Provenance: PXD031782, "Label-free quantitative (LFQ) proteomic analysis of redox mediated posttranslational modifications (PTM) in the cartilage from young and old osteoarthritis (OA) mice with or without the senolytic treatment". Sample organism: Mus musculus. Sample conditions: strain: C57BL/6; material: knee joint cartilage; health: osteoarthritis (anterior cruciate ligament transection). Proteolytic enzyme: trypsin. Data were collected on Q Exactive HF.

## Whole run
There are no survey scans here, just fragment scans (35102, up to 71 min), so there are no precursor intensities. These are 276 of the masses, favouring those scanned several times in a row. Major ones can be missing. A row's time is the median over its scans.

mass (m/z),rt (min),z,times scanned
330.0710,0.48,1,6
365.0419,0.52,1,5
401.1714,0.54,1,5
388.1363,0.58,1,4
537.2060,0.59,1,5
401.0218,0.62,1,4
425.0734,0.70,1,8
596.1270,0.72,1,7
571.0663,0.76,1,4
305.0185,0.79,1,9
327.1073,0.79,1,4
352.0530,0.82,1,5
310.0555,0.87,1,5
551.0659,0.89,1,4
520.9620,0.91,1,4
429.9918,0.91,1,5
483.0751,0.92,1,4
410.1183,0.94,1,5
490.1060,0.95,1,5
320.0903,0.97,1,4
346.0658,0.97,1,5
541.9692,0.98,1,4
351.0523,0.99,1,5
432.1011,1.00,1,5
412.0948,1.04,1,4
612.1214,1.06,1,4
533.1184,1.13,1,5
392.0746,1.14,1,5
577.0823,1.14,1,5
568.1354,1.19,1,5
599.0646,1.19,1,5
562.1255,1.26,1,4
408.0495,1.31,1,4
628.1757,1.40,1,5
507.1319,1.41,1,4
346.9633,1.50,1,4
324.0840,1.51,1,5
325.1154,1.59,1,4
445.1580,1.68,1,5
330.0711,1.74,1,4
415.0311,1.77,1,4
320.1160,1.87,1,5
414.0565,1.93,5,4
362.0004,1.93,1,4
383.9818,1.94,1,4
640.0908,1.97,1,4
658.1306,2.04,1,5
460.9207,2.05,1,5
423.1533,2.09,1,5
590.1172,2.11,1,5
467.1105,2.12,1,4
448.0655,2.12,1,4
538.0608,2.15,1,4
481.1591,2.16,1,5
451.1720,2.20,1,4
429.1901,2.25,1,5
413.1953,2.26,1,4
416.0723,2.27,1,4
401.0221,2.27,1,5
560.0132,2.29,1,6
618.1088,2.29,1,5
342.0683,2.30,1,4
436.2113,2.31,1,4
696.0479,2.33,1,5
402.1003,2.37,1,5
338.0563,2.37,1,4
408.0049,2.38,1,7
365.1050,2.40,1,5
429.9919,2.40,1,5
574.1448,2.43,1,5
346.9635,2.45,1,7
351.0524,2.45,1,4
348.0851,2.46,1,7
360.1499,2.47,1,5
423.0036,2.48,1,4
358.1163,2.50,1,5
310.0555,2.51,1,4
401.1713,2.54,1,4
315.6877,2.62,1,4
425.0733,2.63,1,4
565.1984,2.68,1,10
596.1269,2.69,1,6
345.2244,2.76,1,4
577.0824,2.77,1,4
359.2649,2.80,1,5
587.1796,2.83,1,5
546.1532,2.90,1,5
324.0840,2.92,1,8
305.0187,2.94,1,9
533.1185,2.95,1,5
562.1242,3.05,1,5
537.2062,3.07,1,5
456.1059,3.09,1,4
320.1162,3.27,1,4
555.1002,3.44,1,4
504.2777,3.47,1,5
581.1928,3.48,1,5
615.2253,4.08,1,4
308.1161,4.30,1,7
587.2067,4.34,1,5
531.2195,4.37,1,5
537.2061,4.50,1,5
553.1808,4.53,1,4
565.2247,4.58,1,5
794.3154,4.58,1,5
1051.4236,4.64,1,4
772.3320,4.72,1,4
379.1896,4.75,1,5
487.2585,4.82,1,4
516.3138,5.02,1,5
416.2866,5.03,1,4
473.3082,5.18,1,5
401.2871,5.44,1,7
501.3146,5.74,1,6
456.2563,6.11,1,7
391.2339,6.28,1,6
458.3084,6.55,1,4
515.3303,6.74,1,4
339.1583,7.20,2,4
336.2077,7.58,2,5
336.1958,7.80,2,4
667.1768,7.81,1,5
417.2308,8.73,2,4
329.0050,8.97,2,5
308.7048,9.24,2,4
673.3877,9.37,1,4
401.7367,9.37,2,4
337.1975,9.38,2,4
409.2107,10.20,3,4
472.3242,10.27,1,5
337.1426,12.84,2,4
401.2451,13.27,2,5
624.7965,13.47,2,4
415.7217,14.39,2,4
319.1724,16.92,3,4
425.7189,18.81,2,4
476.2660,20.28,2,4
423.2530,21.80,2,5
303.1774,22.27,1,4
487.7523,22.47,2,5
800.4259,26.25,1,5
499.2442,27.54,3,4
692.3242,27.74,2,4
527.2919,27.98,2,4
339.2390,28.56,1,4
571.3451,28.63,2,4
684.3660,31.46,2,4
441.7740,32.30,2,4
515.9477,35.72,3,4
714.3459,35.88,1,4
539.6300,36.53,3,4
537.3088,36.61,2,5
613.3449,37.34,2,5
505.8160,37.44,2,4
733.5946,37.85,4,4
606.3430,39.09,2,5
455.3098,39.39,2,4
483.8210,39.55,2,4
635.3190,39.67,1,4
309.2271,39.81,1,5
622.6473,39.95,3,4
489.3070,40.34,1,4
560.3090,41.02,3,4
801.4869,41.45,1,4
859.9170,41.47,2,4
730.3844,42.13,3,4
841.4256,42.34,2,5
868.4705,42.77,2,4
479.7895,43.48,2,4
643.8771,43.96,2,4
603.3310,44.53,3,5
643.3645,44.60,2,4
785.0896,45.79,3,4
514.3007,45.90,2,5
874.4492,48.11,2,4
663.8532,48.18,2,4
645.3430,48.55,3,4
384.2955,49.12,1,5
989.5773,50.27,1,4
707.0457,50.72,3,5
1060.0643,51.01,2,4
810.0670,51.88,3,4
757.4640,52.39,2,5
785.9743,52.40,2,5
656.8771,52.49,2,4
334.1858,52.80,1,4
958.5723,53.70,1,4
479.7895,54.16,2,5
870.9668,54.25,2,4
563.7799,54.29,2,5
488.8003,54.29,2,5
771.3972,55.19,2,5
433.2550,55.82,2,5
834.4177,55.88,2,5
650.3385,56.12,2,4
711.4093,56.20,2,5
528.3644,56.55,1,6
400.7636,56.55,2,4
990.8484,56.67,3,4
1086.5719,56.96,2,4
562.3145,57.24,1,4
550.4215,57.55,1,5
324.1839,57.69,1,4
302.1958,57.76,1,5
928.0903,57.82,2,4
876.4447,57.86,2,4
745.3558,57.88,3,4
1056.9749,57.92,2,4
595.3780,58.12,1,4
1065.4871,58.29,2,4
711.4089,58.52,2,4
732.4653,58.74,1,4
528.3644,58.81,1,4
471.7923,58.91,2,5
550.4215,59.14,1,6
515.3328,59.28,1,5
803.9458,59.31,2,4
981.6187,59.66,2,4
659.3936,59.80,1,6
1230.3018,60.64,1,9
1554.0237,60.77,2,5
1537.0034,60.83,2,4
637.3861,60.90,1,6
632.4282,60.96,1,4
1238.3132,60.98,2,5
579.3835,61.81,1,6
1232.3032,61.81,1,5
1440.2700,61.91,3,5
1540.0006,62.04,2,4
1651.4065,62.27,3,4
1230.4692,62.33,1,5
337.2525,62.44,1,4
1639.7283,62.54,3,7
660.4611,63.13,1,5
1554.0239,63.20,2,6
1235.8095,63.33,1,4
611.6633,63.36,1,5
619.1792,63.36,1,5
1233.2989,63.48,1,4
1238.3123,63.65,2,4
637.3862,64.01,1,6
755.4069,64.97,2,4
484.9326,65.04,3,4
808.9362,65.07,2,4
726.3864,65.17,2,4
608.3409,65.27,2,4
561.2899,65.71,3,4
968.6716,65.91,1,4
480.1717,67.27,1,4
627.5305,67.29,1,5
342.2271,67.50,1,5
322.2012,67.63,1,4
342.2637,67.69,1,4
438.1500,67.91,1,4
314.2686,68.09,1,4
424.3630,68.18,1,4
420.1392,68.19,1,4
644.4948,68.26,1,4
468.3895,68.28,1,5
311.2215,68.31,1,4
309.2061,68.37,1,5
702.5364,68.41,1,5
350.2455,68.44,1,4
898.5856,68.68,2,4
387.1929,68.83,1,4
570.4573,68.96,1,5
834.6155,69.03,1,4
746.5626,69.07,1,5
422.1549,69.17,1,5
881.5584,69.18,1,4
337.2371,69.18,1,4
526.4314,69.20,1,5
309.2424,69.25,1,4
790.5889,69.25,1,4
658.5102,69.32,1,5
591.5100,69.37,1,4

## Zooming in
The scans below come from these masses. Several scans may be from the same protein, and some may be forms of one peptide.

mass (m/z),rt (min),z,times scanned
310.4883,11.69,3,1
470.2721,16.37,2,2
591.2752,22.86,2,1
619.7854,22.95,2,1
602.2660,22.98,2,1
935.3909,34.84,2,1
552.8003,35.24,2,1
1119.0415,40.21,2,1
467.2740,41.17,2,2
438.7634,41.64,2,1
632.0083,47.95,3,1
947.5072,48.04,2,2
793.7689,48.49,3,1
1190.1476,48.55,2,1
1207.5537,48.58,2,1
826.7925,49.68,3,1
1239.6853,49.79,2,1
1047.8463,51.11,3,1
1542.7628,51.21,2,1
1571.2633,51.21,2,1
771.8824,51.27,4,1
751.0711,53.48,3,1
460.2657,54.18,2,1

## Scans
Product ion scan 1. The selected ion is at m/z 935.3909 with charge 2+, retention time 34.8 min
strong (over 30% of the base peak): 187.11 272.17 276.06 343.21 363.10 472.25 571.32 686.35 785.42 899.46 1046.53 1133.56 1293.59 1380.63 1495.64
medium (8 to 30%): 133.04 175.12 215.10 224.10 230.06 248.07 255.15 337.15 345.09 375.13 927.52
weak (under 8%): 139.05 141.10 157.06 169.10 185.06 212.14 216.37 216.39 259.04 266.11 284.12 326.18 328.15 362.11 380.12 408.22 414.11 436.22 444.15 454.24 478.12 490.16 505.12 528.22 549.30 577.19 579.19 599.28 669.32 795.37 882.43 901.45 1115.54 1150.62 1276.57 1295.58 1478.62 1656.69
Annotation: 175.12 -> y1, 272.17 -> y2, 343.21 -> y3, 472.25 -> y4, 571.32 -> y5, 686.35 -> y6, 785.42 -> y7, 899.46 -> y8, 1046.53 -> y9, 1133.56 -> y10, 1293.59 -> y11, 1380.63 -> y12, 1495.64 -> y13, 215.10 -> b2, 375.13 -> b3, 490.16 -> b4, 577.19 -> b5, 255.15 -> y2-NH3, 326.18 -> y3-NH3, 454.24 -> y4-H2O, 669.32 -> y6-NH3, 882.43 -> y8-NH3, 1276.57 -> y11-NH3, 1478.62 -> y13-NH3, 187.11 -> a2, 141.10 -> int AP-CO, 169.10 -> int AP, 230.06 -> int SC(+57.02)-H2O, 248.07 -> int SC(+57.02), 276.06 -> int C(+57.02)D, 345.09 -> int C(+57.02)DS-H2O, 363.10 -> int C(+57.02)DS, 133.04 -> immonium C(cam)
Putative peptide: DVC(+57.02)DSC(+57.02)SFNVDVEAPR [near certain, 99%]
Source protein: Myosin-binding protein C, fast-type (Mybpc2, Q5XKE0)

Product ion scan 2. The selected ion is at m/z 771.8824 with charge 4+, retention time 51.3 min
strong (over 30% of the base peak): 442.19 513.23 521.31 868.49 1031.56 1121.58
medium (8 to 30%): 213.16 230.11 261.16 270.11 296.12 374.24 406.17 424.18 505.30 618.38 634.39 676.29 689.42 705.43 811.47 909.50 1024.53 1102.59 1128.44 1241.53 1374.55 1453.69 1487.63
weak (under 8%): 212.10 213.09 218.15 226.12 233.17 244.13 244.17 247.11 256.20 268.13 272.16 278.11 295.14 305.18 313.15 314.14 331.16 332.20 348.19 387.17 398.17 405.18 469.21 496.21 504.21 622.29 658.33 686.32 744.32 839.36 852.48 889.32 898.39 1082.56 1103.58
Annotation: 218.15 -> y2, 305.18 -> y3, 505.30 -> y5, 618.38 -> y6, 689.42 -> y7, 852.48 -> y8, 909.50 -> y9, 1024.53 -> y10, 1121.58 -> y11, 213.16 -> b2, 811.47 -> b7, 1453.69 -> b13, 1103.58 -> y11-H2O, 270.11 -> int PDG, 272.16 -> int ALS, 348.19 -> int TFV, 504.21 -> int PDGYA
Putative peptide: LVIDDVRPEDEGDYTFVPDGYALSLSAK [very likely, 90%]
Source protein: Myosin-binding protein C, fast-type (Mybpc2, Q5XKE0)

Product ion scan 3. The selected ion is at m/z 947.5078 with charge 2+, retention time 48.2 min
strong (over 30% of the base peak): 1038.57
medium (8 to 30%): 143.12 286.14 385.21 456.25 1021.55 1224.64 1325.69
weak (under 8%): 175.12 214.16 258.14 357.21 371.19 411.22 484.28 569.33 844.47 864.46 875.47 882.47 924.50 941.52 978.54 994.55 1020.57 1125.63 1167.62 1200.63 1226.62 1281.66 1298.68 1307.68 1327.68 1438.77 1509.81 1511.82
Annotation: 175.12 -> y1, 844.47 -> y7, 941.52 -> y8, 1038.57 -> y9, 1167.62 -> y10, 1224.64 -> y11, 1325.69 -> y12, 1438.77 -> y13, 1509.81 -> y14, 286.14 -> b2, 385.21 -> b3, 456.25 -> b4, 569.33 -> b5, 924.50 -> y8-NH3, 1020.57 -> y9-H2O, 1021.55 -> y9-NH3, 1307.68 -> y12-H2O, 143.12 -> a1, 258.14 -> a2, 357.21 -> a3, 371.19 -> int PTAT
Putative peptide: (+57.02)-LDVAITGEPPPTATWLR [likely, 70%]
Source protein: Myosin-binding protein C, fast-type (Mybpc2, Q5XKE0), if the peptide is right

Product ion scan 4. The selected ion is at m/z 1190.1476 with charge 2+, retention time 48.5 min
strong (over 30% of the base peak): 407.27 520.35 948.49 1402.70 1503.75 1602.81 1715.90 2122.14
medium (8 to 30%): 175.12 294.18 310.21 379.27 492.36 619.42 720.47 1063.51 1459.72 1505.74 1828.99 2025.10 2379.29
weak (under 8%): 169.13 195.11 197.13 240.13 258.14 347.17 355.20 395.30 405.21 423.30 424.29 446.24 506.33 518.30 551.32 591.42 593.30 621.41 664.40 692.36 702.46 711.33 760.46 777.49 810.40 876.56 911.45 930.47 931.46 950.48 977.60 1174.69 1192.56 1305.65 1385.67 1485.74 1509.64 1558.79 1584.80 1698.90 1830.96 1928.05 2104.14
Annotation: 175.12 -> y1, 347.17 -> y3, 446.24 -> y4, 593.30 -> y5, 948.49 -> y8, 1063.51 -> y9, 1192.56 -> y10, 1305.65 -> y11, 1402.70 -> y12, 1503.75 -> y13, 1602.81 -> y14, 1715.90 -> y15, 1828.99 -> y16, 1928.05 -> y17, 2025.10 -> y18, 2122.14 -> y19, 258.14 -> b2, 355.20 -> b3, 551.32 -> b5, 664.40 -> b6, 777.49 -> b7, 876.56 -> b8, 977.60 -> b9, 931.46 -> y8-NH3, 1385.67 -> y12-NH3, 1485.74 -> y13-H2O, 1584.80 -> y14-H2O, 2104.14 -> y19-H2O, 240.13 -> b2-H2O, 760.46 -> b7-NH3, 2379.29 -> p, 169.13 -> int PV-CO, 195.11 -> int PP, 197.13 -> int PV, 294.18 -> int PPV, 310.21 -> int PVL, 407.27 -> int PPVL, 423.30 -> int PVLI, 520.35 -> int PPVLI, 619.42 -> int PPVLIV, 711.33 -> int PLEDQQ
Putative peptide: KEPPVLIVTPLEDQQVFVGDR [near certain, 99%]
Source protein: Myosin-binding protein C, fast-type (Mybpc2, Q5XKE0)

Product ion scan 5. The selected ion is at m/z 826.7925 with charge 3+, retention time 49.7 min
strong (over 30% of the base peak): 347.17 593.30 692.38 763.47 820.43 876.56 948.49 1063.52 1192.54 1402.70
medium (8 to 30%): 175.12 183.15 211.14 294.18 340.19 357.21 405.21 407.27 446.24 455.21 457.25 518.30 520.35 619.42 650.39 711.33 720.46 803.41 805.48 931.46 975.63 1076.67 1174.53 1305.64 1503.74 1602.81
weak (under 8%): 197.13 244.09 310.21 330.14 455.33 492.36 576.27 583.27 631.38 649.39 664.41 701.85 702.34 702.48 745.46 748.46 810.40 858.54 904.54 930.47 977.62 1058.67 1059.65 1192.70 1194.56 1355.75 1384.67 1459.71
Against scan 4, the neutral mass is about 99.08 Da heavier. The peaks in common include scan 4's y4, y5, y8, y9, y11, y12, y13 and y14. Shifted by that mass: scan 4's b2 to 357.21 (b3 here), b5 to 650.39 (b6 here), b6 to 763.47 (b7 here), b7 to 876.56 (b8 here), b8 to 975.63 (b9 here).
Annotation: 175.12 -> y1, 347.17 -> y3, 446.24 -> y4, 593.30 -> y5, 692.38 -> y6, 820.43 -> y7, 948.49 -> y8, 1063.52 -> y9, 1305.64 -> y11, 1402.70 -> y12, 701.85 -> y12++, 1503.74 -> y13, 1602.81 -> y14, 357.21 -> b3, 650.39 -> b6, 763.47 -> b7, 876.56 -> b8, 975.63 -> b9, 1076.67 -> b10, 330.14 -> y3-NH3, 576.27 -> y5-NH3, 803.41 -> y7-NH3, 931.46 -> y8-NH3, 211.14 -> b2-NH3, 340.19 -> b3-NH3, 745.46 -> b7-H2O, 858.54 -> b8-H2O, 1058.67 -> b10-H2O, 1059.65 -> b10-NH3, 197.13 -> int PV, 244.09 -> int DQ, 294.18 -> int PPV, 310.21 -> int PVL, 407.27 -> int PPVL, 455.21 -> int PLED, 520.35 -> int PPVLI, 583.27 -> int PLEDQ, 619.42 -> int PPVLIV, 711.33 -> int PLEDQQ
Putative peptide: VKEPPVLIVTPLEDQQVFVGDR [near certain, 99%]
Source protein: Myosin-binding protein C, fast-type (Mybpc2, Q5XKE0)

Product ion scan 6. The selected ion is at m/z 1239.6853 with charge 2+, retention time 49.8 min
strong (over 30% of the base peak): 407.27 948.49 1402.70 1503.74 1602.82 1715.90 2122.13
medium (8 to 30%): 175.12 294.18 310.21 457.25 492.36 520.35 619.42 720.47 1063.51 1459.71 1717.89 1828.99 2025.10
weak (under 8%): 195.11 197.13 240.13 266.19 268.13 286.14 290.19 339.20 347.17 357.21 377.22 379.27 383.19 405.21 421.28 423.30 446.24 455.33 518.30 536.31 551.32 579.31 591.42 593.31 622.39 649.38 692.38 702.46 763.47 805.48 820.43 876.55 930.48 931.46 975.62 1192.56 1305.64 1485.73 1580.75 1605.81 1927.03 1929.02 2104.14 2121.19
Same neutral mass as scan 5, at another charge and at about the same time. Shared peaks include that scan's y5, y7, y8, y9, y11, y12, y13 and y14.
Annotation: 175.12 -> y1, 347.17 -> y3, 446.24 -> y4, 593.31 -> y5, 820.43 -> y7, 948.49 -> y8, 1063.51 -> y9, 1192.56 -> y10, 1305.64 -> y11, 1402.70 -> y12, 1503.74 -> y13, 1602.82 -> y14, 1715.90 -> y15, 1828.99 -> y16, 2025.10 -> y18, 357.21 -> b3, 551.32 -> b5, 763.47 -> b7, 876.55 -> b8, 975.62 -> b9, 930.48 -> y8-H2O, 931.46 -> y8-NH3, 1485.73 -> y13-H2O, 2104.14 -> y19-H2O, 339.20 -> b3-H2O, 195.11 -> int PP, 197.13 -> int PV, 294.18 -> int PPV, 310.21 -> int PVL, 407.27 -> int PPVL, 423.30 -> int PVLI, 520.35 -> int PPVLI, 619.42 -> int PPVLIV
Putative peptide: VKEPPVLIVTPLEDQQVFVGDR [near certain, 99%]
Source protein: Myosin-binding protein C, fast-type (Mybpc2, Q5XKE0)

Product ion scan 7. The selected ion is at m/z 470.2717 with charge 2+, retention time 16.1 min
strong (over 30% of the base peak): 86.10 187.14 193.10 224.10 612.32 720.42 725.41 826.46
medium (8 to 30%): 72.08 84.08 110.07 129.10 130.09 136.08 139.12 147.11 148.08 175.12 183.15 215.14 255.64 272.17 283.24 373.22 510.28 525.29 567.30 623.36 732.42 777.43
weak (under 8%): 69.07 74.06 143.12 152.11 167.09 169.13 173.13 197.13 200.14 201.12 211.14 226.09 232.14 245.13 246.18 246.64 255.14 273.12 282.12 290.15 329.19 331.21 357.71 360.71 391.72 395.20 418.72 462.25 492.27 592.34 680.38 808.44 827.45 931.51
Annotation: 175.12 -> y1, 232.14 -> y2, 331.21 -> y3, 525.29 -> y4, 612.32 -> y5, 725.41 -> y6, 826.46 -> y7, 215.14 -> b2, 808.44 -> y7-H2O, 197.13 -> b2-H2O, 187.14 -> a2, 173.13 -> int IS-CO, 201.12 -> int IS, 282.12 -> int SH(+57.02), 395.20 -> int ISH(+57.02), 72.08 -> immonium V, 74.06 -> immonium T, 86.10 -> immonium L/I, 110.07 -> immonium H
Putative peptide: ITISH(+57.02)VGR [very likely, 90%]
Source protein: Myosin-binding protein C, fast-type (Mybpc2, Q5XKE0)

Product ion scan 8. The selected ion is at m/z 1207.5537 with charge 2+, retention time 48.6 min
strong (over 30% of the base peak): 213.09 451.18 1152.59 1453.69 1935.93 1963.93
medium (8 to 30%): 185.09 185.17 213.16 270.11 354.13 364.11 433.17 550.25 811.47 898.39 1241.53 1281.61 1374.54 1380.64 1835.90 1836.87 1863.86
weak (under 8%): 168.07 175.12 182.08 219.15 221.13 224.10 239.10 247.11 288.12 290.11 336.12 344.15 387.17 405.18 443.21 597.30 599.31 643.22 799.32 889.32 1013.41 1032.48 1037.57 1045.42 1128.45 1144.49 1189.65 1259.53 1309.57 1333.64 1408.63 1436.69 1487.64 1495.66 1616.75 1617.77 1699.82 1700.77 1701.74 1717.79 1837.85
Relative to scan 2, the neutral mass is about 670.41 Da lighter. Shared peaks include that scan's b2, b7 and b13. Shifted by that mass: that scan's y10 to 354.13 (y3 here), y11 to 451.18 (y4 here).
Annotation: 182.08 -> y1, 239.10 -> y2, 354.13 -> y3, 451.18 -> y4, 550.25 -> y5, 213.16 -> b2, 811.47 -> b7, 1037.57 -> b9, 1152.59 -> b10, 1453.69 -> b13, 1616.75 -> b14, 1717.79 -> b15, 1963.93 -> b17, 336.12 -> y3-H2O, 433.17 -> y4-H2O, 1700.77 -> b15-NH3, 185.17 -> a2, 1935.93 -> a17, 185.09 -> int PD-CO, 213.09 -> int PD, 270.11 -> int PDG, 344.15 -> int IDD, 443.21 -> int VIDD, 643.22 -> int PEDEGD
Putative peptide: LVIDDVRPEDEGDYTFVPDGY [near certain, 99%]
Source protein: Myosin-binding protein C, fast-type (Mybpc2, Q5XKE0)

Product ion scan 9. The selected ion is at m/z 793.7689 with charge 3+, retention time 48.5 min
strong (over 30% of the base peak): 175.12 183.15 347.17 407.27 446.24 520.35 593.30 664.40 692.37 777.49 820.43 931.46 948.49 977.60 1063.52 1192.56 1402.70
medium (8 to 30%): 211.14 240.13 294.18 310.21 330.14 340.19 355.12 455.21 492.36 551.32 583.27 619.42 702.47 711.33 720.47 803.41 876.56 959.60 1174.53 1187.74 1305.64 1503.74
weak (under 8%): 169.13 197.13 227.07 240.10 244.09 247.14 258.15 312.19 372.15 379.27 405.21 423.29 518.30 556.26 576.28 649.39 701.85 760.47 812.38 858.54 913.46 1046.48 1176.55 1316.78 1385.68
The same neutral mass as scan 4, in a different charge state and at about the same time. The peaks in common include that scan's y4, y5, y8, y9, y10, y11, y12 and y13.
Annotation: 175.12 -> y1, 347.17 -> y3, 446.24 -> y4, 593.30 -> y5, 692.37 -> y6, 820.43 -> y7, 948.49 -> y8, 1063.52 -> y9, 1192.56 -> y10, 1305.64 -> y11, 1402.70 -> y12, 701.85 -> y12++, 1503.74 -> y13, 258.15 -> b2, 551.32 -> b5, 664.40 -> b6, 777.49 -> b7, 876.56 -> b8, 977.60 -> b9, 1187.74 -> b11, 1316.78 -> b12, 330.14 -> y3-NH3, 576.28 -> y5-NH3, 803.41 -> y7-NH3, 931.46 -> y8-NH3, 1046.48 -> y9-NH3, 1385.68 -> y12-NH3, 240.13 -> b2-H2O, 858.54 -> b8-H2O, 959.60 -> b9-H2O, 169.13 -> int PV-CO, 183.15 -> int PL-CO, 197.13 -> int PV, 211.14 -> int PL, 244.09 -> int DQ, 247.14 -> int VF, 294.18 -> int PPV, 310.21 -> int PVL, 312.19 -> int TPL, 340.19 -> int PLE, 372.15 -> int DQQ, 407.27 -> int PPVL, 455.21 -> int PLED, 520.35 -> int PPVLI, 583.27 -> int PLEDQ, 619.42 -> int PPVLIV, 711.33 -> int PLEDQQ
Putative peptide: KEPPVLIVTPLEDQQVFVGDR [near certain, 99%]
Source protein: Myosin-binding protein C, fast-type (Mybpc2, Q5XKE0)

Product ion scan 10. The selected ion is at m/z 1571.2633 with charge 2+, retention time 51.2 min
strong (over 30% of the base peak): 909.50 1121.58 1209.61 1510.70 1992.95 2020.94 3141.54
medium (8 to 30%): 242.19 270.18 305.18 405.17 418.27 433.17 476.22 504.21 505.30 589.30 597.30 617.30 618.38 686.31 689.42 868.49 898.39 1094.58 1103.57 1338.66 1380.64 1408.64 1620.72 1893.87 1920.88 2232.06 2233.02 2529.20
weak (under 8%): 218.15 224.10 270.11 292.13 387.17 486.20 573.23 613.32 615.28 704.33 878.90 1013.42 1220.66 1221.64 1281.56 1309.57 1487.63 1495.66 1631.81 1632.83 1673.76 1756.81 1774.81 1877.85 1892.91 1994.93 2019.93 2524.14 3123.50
Against scan 2, this peptide measures about 57.01 Da heavier. Recurring here: scan 2's y2, y3, y5, y6, y7, y9 and y11. Moved by the same mass: that scan's b2 to 270.18, b7 to 868.49, b13 to 1510.70.
Annotation: 218.15 -> y2, 305.18 -> y3, 418.27 -> y4, 505.30 -> y5, 618.38 -> y6, 689.42 -> y7, 909.50 -> y9, 1121.58 -> y11, 1220.66 -> y12, 1631.81 -> y15, 2529.20 -> y23, 270.18 -> b2, 613.32 -> b5, 868.49 -> b7, 1094.58 -> b9, 1209.61 -> b10, 1338.66 -> b11, 1510.70 -> b13, 1673.76 -> b14, 1774.81 -> b15, 2020.94 -> b17, 2233.02 -> b19, 2524.14 -> b22, 1103.57 -> y11-H2O, 1756.81 -> b15-H2O, 878.90 -> b15-H2O++, 242.19 -> a2, 1992.95 -> a17, 3141.54 -> p, 270.11 -> int PDG, 292.13 -> int GYA, 433.17 -> int PDGY, 504.21 -> int PDGYA, 617.30 -> int PDGYAL
Putative peptide: (+57.02)-LVIDDVRPEDEGDYTFVPDGYALSLSAK [toss-up, 50%]
Source protein: Myosin-binding protein C, fast-type (Mybpc2, Q5XKE0), if the peptide is right

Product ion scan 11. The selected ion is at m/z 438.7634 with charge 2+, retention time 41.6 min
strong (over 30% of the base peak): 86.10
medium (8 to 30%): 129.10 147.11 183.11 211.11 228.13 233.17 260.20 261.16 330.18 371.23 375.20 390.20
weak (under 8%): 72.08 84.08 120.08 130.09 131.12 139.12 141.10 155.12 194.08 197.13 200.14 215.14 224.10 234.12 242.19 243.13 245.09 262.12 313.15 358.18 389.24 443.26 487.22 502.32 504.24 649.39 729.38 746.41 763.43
Annotation: 147.11 -> y1, 260.20 -> y2, 389.24 -> y3, 502.32 -> y4, 649.39 -> y5, 763.43 -> y6, 228.13 -> b2, 375.20 -> b3, 129.10 -> y1-H2O, 130.09 -> y1-NH3, 242.19 -> y2-H2O, 371.23 -> y3-H2O, 746.41 -> y6-NH3, 211.11 -> b2-NH3, 358.18 -> b3-NH3, 200.14 -> a2, 215.14 -> int LE-CO, 233.17 -> int FL-CO, 234.12 -> int NF-CO, 243.13 -> int LE, 261.16 -> int FL, 262.12 -> int NF, 390.20 -> int FLE, 504.24 -> int NFLE, 84.08 -> immonium K-NH3, 86.10 -> immonium L/I, 120.08 -> immonium F
Putative peptide: LNFLEIK [near certain, 99%]
Source protein: Myosin-binding protein C, fast-type (Mybpc2, Q5XKE0)

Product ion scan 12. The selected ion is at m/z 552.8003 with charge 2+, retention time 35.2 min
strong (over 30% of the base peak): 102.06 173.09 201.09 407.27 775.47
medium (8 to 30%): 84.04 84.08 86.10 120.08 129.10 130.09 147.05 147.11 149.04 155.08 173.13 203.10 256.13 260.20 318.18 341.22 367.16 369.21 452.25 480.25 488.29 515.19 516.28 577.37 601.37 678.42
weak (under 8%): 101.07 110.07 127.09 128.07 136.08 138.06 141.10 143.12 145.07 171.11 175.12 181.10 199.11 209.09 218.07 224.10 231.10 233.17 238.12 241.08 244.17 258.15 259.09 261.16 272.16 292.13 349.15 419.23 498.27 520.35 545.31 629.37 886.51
Annotation: 147.11 -> y1, 260.20 -> y2, 407.27 -> y3, 520.35 -> y4, 577.37 -> y5, 678.42 -> y6, 775.47 -> y7, 201.09 -> b2, 129.10 -> y1-H2O, 130.09 -> y1-NH3, 886.51 -> y8-H2O, 173.09 -> a2, 143.12 -> int GI-CO, 171.11 -> int GI, 181.10 -> int PT-H2O, 199.11 -> int PT, 231.10 -> int EE-CO, 233.17 -> int IF-CO, 238.12 -> int PTG-H2O, 241.08 -> int EE-H2O, 256.13 -> int PTG, 259.09 -> int EE, 261.16 -> int IF, 272.16 -> int TGI, 318.18 -> int GIF, 369.21 -> int PTGI, 419.23 -> int TGIF, 516.28 -> int PTGIF, 629.37 -> int PTGIFL, 84.04 -> immonium E-H2O, 84.08 -> immonium K-NH3, 86.10 -> immonium L/I, 102.06 -> immonium E, 120.08 -> immonium F
Putative peptide: AEEPTGIFLK [near certain, 99%]
Source protein: Myosin-binding protein C, fast-type (Mybpc2, Q5XKE0)

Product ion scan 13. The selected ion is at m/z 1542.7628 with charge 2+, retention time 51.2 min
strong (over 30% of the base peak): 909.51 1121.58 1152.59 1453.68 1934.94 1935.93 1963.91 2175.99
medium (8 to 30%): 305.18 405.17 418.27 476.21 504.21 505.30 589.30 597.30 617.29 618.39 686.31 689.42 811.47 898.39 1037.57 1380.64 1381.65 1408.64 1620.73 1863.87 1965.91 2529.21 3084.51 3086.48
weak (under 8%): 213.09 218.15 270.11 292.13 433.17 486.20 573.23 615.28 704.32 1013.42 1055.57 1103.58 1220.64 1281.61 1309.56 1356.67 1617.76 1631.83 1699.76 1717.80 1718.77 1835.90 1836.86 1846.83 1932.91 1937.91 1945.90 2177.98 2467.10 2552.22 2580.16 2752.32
Same neutral mass as scan 2, at another charge and at about the same time. The peaks in common include that scan's b13, y2, y3, y5, y6, y7, y9 and y11.
Annotation: 218.15 -> y2, 305.18 -> y3, 418.27 -> y4, 505.30 -> y5, 618.39 -> y6, 689.42 -> y7, 909.51 -> y9, 1121.58 -> y11, 1220.64 -> y12, 1631.83 -> y15, 1932.91 -> y18, 2529.21 -> y23, 811.47 -> b7, 1037.57 -> b9, 1152.59 -> b10, 1281.61 -> b11, 1453.68 -> b13, 1717.80 -> b15, 1963.91 -> b17, 2175.99 -> b19, 2467.10 -> b22, 1103.58 -> y11-H2O, 1699.76 -> b15-H2O, 1846.83 -> b16-H2O, 1945.90 -> b17-H2O, 1381.65 -> b25-H2O++, 1935.93 -> a17, 3084.51 -> p, 213.09 -> int PD, 270.11 -> int PDG, 292.13 -> int GYA, 433.17 -> int PDGY, 504.21 -> int PDGYA, 617.29 -> int PDGYAL
Putative peptide: LVIDDVRPEDEGDYTFVPDGYALSLSAK [near certain, 99%]
Source protein: Myosin-binding protein C, fast-type (Mybpc2, Q5XKE0)

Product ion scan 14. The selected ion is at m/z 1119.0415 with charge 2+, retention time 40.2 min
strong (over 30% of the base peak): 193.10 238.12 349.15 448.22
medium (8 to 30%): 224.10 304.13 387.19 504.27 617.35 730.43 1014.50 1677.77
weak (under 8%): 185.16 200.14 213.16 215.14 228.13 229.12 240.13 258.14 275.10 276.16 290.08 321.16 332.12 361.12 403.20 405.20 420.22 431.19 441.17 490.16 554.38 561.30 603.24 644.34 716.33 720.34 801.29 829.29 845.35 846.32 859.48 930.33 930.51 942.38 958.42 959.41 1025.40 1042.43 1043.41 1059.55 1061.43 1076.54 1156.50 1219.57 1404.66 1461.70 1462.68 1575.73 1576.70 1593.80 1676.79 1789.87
Annotation: 276.16 -> y2, 405.20 -> y3, 504.27 -> y4, 617.35 -> y5, 730.43 -> y6, 859.48 -> y7, 930.51 -> y8, 1059.55 -> y9, 1404.66 -> y12, 1461.70 -> y13, 1575.73 -> y14, 1676.79 -> y15, 1789.87 -> y16, 349.15 -> b2, 448.22 -> b3, 561.30 -> b4, 258.14 -> y2-H2O, 387.19 -> y3-H2O, 332.12 -> b2-NH3, 431.19 -> b3-NH3, 644.34 -> b5-H2O, 193.10 -> a1, 321.16 -> a2, 420.22 -> a3, 185.16 -> int VI-CO, 200.14 -> int QV-CO, 213.16 -> int VI, 215.14 -> int IT, 228.13 -> int QV, 229.12 -> int VE, 290.08 -> int C(+57.02)E, 361.12 -> int C(+57.02)EA, 490.16 -> int C(+57.02)EAE
Putative peptide: (+57.02)-YQVITNGGQC(+57.02)EAELIVEEK [likely, 70%]
Source protein: Myosin-binding protein C, fast-type (Mybpc2, Q5XKE0), if the peptide is right

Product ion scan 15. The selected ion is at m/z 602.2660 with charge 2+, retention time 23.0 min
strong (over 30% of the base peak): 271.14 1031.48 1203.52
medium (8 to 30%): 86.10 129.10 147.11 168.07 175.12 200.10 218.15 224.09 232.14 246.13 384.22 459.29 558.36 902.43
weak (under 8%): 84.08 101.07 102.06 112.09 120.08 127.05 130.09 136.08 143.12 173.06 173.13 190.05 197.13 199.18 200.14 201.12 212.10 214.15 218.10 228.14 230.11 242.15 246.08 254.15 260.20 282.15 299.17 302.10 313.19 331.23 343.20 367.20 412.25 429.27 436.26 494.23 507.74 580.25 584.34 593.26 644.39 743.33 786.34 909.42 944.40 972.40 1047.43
Annotation: nothing assigned
Putative peptide: unidentified

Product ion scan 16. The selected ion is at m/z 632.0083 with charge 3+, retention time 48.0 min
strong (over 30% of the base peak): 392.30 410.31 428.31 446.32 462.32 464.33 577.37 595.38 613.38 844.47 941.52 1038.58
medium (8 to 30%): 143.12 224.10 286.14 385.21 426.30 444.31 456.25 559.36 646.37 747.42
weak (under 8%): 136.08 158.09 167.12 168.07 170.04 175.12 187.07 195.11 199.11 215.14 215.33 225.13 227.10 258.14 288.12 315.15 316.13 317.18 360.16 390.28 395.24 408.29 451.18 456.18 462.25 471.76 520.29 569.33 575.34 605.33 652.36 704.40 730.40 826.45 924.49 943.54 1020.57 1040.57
Annotation: 175.12 -> y1, 575.34 -> y4, 646.37 -> y5, 747.42 -> y6, 844.47 -> y7, 941.52 -> y8, 1038.58 -> y9, 286.14 -> b2, 385.21 -> b3, 456.25 -> b4, 569.33 -> b5, 158.09 -> y1-NH3, 730.40 -> y6-NH3, 826.45 -> y7-H2O, 924.49 -> y8-NH3, 1020.57 -> y9-H2O, 652.36 -> b6-H2O, 143.12 -> a1, 258.14 -> a2, 288.12 -> int TGE
Putative peptide: (+57.02)-LDVAITGEPPPTATWLR [likely, 75%]
Source protein: Myosin-binding protein C, fast-type (Mybpc2, Q5XKE0), if the peptide is right

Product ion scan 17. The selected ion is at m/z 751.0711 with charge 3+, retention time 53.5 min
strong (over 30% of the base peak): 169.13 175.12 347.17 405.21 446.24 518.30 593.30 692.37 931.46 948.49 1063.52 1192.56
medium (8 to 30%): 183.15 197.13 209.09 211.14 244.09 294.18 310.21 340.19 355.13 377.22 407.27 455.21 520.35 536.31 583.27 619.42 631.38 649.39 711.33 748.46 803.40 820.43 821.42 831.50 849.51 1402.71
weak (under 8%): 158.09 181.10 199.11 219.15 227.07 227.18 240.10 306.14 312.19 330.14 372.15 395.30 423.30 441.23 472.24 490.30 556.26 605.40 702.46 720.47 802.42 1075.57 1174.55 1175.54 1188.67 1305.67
Against scan 4, the neutral mass is about 128.09 Da lighter. Recurring here: scan 4's y1, y3, y4, y5, y8, y9, y10 and y12. Shifted by that mass: scan 4's b6 to 536.31 (b5 here), b7 to 649.39 (b6 here), b8 to 748.46 (b7 here), b9 to 849.51 (b8 here).
Annotation: 175.12 -> y1, 347.17 -> y3, 446.24 -> y4, 593.30 -> y5, 692.37 -> y6, 820.43 -> y7, 948.49 -> y8, 1063.52 -> y9, 1192.56 -> y10, 1402.71 -> y12, 536.31 -> b5, 649.39 -> b6, 748.46 -> b7, 849.51 -> b8, 158.09 -> y1-NH3, 330.14 -> y3-NH3, 802.42 -> y7-H2O, 803.40 -> y7-NH3, 931.46 -> y8-NH3, 1174.55 -> y10-H2O, 1175.54 -> y10-NH3, 209.09 -> b2-H2O, 306.14 -> b3-H2O, 405.21 -> b4-H2O, 518.30 -> b5-H2O, 631.38 -> b6-H2O, 831.50 -> b8-H2O, 199.11 -> a2, 169.13 -> int PV-CO, 183.15 -> int PL-CO, 197.13 -> int PV, 211.14 -> int PL, 227.18 -> int LI, 244.09 -> int DQ, 294.18 -> int PPV, 310.21 -> int PVL, 340.19 -> int PLE, 372.15 -> int DQQ, 407.27 -> int PPVL, 423.30 -> int PVLI, 441.23 -> int TPLE, 455.21 -> int PLED, 520.35 -> int PPVLI, 583.27 -> int PLEDQ, 711.33 -> int PLEDQQ
Putative peptide: EPPVLIVTPLEDQQVFVGDR [near certain, 99%]
Source protein: Myosin-binding protein C, fast-type (Mybpc2, Q5XKE0)

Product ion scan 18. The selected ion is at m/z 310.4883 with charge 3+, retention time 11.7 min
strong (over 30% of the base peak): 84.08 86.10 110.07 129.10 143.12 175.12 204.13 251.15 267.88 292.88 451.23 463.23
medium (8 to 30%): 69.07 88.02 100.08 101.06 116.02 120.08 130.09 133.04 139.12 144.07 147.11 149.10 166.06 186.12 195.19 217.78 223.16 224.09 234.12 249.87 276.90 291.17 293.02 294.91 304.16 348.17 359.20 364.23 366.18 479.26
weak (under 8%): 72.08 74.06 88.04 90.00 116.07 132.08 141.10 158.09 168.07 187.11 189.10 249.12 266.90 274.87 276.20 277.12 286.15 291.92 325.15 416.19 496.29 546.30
Annotation: 147.11 -> y1, 74.06 -> y1++, 204.13 -> y2, 291.17 -> y3, 251.15 -> b2, 364.23 -> b3, 479.26 -> b4, 129.10 -> y1-H2O, 130.09 -> y1-NH3, 186.12 -> y2-H2O, 187.11 -> y2-NH3, 223.16 -> a2, 366.18 -> int HLD, 84.08 -> immonium K-NH3, 86.10 -> immonium L/I, 88.04 -> immonium D, 110.07 -> immonium H, 133.04 -> immonium C(cam)
Putative peptide: IHLDC(+57.02)SGK [near certain, 98%]
Source protein: Myosin-binding protein C, fast-type (Mybpc2, Q5XKE0)

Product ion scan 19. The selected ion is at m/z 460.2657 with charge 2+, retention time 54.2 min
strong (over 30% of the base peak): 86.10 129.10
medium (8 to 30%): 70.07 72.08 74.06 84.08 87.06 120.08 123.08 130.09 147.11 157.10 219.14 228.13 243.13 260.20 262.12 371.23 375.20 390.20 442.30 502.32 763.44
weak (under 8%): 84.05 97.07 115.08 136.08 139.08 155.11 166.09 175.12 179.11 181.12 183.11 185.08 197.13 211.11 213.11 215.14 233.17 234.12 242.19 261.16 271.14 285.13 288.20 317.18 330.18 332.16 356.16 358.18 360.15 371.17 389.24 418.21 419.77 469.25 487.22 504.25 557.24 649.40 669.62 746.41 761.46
Relative to scan 11, this peptide measures about 43.00 Da heavier. Recurring here: that scan's y1, y2, y3, y4, y5 and y6. Shifted by that mass: that scan's b2 to 271.14, b3 to 418.21.
Annotation: 147.11 -> y1, 260.20 -> y2, 389.24 -> y3, 502.32 -> y4, 649.40 -> y5, 763.44 -> y6, 157.10 -> b1, 271.14 -> b2, 418.21 -> b3, 130.09 -> y1-NH3, 242.19 -> y2-H2O, 371.23 -> y3-H2O, 746.41 -> y6-NH3, 129.10 -> a1, 215.14 -> int LE-CO, 233.17 -> int FL-CO, 234.12 -> int NF-CO, 243.13 -> int LE, 261.16 -> int FL, 262.12 -> int NF, 375.20 -> int NFL, 390.20 -> int FLE, 504.25 -> int NFLE, 84.05 -> immonium E-H2O, 84.08 -> immonium K-NH3, 86.10 -> immonium L/I, 87.06 -> immonium N, 120.08 -> immonium F
Putative peptide: (+43.01)-LNFLEIK [very likely, 90%]
Source protein: Myosin-binding protein C, fast-type (Mybpc2, Q5XKE0)

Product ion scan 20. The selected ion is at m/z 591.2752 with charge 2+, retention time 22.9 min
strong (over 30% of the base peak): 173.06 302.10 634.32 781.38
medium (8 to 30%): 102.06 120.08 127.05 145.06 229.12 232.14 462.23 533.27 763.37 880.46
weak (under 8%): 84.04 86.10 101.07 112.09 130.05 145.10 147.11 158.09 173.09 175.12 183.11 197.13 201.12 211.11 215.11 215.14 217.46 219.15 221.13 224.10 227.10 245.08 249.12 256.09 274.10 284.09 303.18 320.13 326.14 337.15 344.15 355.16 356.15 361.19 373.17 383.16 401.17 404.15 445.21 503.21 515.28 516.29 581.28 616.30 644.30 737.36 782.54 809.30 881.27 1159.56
Annotation: 175.12 -> y1, 232.14 -> y2, 361.19 -> y3, 462.23 -> y4, 533.27 -> y5, 634.32 -> y6, 781.38 -> y7, 880.46 -> y8, 173.06 -> b2, 302.10 -> b3, 401.17 -> b4, 158.09 -> y1-NH3, 215.11 -> y2-NH3, 445.21 -> y4-NH3, 616.30 -> y6-H2O, 763.37 -> y7-H2O, 284.09 -> b3-H2O, 383.16 -> b4-H2O, 145.06 -> a2, 274.10 -> a3, 373.17 -> a4, 145.10 -> int TA-CO, 173.09 -> int TA, 201.12 -> int EV-CO, 211.11 -> int EV-H2O, 221.13 -> int FT-CO, 229.12 -> int EV, 245.08 -> int DE, 249.12 -> int FT, 84.04 -> immonium E-H2O, 102.06 -> immonium E, 112.09 -> immonium R-NH3, 120.08 -> immonium F
Putative peptide: GDEVFTATEGR [near certain, 99%]
Source protein: Myosin-binding protein C, fast-type (Mybpc2, Q5XKE0)

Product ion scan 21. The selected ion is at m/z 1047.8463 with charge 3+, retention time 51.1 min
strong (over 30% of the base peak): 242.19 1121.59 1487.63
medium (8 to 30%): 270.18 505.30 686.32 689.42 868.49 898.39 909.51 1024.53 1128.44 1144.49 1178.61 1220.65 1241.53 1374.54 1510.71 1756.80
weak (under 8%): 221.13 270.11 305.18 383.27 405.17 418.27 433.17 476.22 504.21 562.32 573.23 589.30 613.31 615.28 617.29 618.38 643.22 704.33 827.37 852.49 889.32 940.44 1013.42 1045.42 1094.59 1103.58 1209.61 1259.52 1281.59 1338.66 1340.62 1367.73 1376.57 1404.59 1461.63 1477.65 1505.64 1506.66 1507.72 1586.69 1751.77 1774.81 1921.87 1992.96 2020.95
Against scan 13, this peptide measures about 57.01 Da heavier. Shared peaks include scan 13's y3, y4, y5, y6, y7, y9, y11 and y12. Moved by the same mass: scan 13's b7 to 868.49, b9 to 1094.59, b10 to 1209.61, b13 to 1510.71, b15 to 1774.81.
Annotation: 305.18 -> y3, 418.27 -> y4, 505.30 -> y5, 618.38 -> y6, 689.42 -> y7, 852.49 -> y8, 909.51 -> y9, 1024.53 -> y10, 1121.59 -> y11, 1220.65 -> y12, 1367.73 -> y13, 270.18 -> b2, 383.27 -> b3, 868.49 -> b7, 1094.59 -> b9, 1209.61 -> b10, 1338.66 -> b11, 1510.71 -> b13, 1774.81 -> b15, 1921.87 -> b16, 2020.95 -> b17, 1103.58 -> y11-H2O, 1756.80 -> b15-H2O, 242.19 -> a2, 1992.96 -> a17, 270.11 -> int PDG, 433.17 -> int PDGY, 504.21 -> int PDGYA, 617.29 -> int PDGYAL, 643.22 -> int PEDEGD
Putative peptide: (+57.02)-LVIDDVRPEDEGDYTFVPDGYALSLSAK [likely, 70%]
Source protein: Myosin-binding protein C, fast-type (Mybpc2, Q5XKE0), if the peptide is right

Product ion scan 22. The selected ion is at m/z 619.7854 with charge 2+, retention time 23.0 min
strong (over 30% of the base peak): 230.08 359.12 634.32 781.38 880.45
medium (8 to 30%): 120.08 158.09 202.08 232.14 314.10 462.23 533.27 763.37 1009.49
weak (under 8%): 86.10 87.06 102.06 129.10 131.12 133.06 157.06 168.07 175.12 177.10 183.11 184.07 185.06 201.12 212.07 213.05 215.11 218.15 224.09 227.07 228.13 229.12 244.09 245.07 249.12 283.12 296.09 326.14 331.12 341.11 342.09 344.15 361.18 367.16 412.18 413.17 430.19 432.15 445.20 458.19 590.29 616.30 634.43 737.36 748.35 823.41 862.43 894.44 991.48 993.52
Against scan 20, the neutral mass is about 57.02 Da heavier. The peaks in common include scan 20's y1, y2, y3, y4, y5, y6, y7 and y8. Moved by the same mass: scan 20's b2 to 230.08, b3 to 359.12, b4 to 458.19.
Annotation: 175.12 -> y1, 232.14 -> y2, 361.18 -> y3, 462.23 -> y4, 533.27 -> y5, 634.32 -> y6, 781.38 -> y7, 880.45 -> y8, 1009.49 -> y9, 230.08 -> b2, 359.12 -> b3, 458.19 -> b4, 158.09 -> y1-NH3, 215.11 -> y2-NH3, 445.20 -> y4-NH3, 616.30 -> y6-H2O, 763.37 -> y7-H2O, 862.43 -> y8-H2O, 991.48 -> y9-H2O, 212.07 -> b2-H2O, 341.11 -> b3-H2O, 87.06 -> a1, 202.08 -> a2, 331.12 -> a3, 430.19 -> a4, 201.12 -> int EV-CO, 227.07 -> int DE-H2O, 229.12 -> int EV, 245.07 -> int DE, 249.12 -> int FT, 344.15 -> int DEV, 102.06 -> immonium E, 120.08 -> immonium F
Putative peptide: (+57.02)-GDEVFTATEGR [likely, 65%]
Source protein: Myosin-binding protein C, fast-type (Mybpc2, Q5XKE0), if the peptide is right

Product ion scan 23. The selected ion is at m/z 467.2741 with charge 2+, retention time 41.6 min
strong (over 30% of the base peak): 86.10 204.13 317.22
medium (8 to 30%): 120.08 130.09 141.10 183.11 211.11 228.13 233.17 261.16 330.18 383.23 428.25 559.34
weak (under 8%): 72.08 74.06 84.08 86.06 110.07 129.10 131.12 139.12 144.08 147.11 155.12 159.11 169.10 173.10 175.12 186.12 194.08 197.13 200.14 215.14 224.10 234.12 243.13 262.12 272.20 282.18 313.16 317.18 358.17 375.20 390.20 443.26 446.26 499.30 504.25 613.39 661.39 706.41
Annotation: 204.13 -> y1, 317.22 -> y2, 446.26 -> y3, 559.34 -> y4, 706.41 -> y5, 228.13 -> b2, 375.20 -> b3, 186.12 -> y1-H2O, 428.25 -> y3-H2O, 211.11 -> b2-NH3, 358.17 -> b3-NH3, 200.14 -> a2, 215.14 -> int LE-CO, 233.17 -> int FL-CO, 234.12 -> int NF-CO, 243.13 -> int LE, 261.16 -> int FL, 262.12 -> int NF, 390.20 -> int FLE, 504.25 -> int NFLE, 86.10 -> immonium L/I, 120.08 -> immonium F
Putative peptide: LNFLEIK(+57.02) [long shot, 20%] or LNFLE(+57.02)IK [long shot, 5%]
Source protein: Myosin-binding protein C, fast-type (Mybpc2, Q5XKE0), if the peptide is right

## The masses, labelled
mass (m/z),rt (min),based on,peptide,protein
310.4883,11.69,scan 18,IHLDC(+57.02)SGK,Mybpc2
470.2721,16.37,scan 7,ITISH(+57.02)VGR,Mybpc2
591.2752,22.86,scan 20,GDEVFTATEGR,Mybpc2
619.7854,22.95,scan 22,(+57.02)-GDEVFTATEGR (uncertain),"Mybpc2, if the peptide is right"
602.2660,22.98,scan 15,no label,-
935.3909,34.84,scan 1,DVC(+57.02)DSC(+57.02)SFNVDVEAPR,Mybpc2
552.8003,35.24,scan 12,AEEPTGIFLK,Mybpc2
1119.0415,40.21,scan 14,(+57.02)-YQVITNGGQC(+57.02)EAELIVEEK (uncertain),"Mybpc2, if the peptide is right"
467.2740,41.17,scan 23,LNFLEIK(+57.02) (only a guess),"Mybpc2, if the peptide is right"
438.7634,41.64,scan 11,LNFLEIK,Mybpc2
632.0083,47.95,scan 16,(+57.02)-LDVAITGEPPPTATWLR (uncertain),"Mybpc2, if the peptide is right"
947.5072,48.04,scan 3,(+57.02)-LDVAITGEPPPTATWLR (uncertain),"Mybpc2, if the peptide is right"
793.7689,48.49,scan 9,KEPPVLIVTPLEDQQVFVGDR,Mybpc2
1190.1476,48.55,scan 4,KEPPVLIVTPLEDQQVFVGDR,Mybpc2
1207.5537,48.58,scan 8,LVIDDVRPEDEGDYTFVPDGY,Mybpc2
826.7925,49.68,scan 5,VKEPPVLIVTPLEDQQVFVGDR,Mybpc2
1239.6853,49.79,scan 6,VKEPPVLIVTPLEDQQVFVGDR,Mybpc2
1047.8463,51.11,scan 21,(+57.02)-LVIDDVRPEDEGDYTFVPDGYALSLSAK (uncertain),"Mybpc2, if the peptide is right"
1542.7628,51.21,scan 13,LVIDDVRPEDEGDYTFVPDGYALSLSAK,Mybpc2
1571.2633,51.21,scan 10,(+57.02)-LVIDDVRPEDEGDYTFVPDGYALSLSAK (uncertain),"Mybpc2, if the peptide is right"
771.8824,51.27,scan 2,LVIDDVRPEDEGDYTFVPDGYALSLSAK,Mybpc2
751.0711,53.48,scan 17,EPPVLIVTPLEDQQVFVGDR,Mybpc2
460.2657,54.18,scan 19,(+43.01)-LNFLEIK,Mybpc2

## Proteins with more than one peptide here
- Scans 1, 2, 4, 5, 6, 7, 8, 9, 11, 12, 13, 17, 18, 19 and 20: 11 peptides of Myosin-binding protein C, fast-type (Mybpc2, Q5XKE0). These scans cover residues 43-52, 138-153, 336-357, 479-486, 490-524, 536-543 and 576-586 of its 1136 residues. Scans 3, 10, 14, 16, 21, 22 and 23 may belong here too.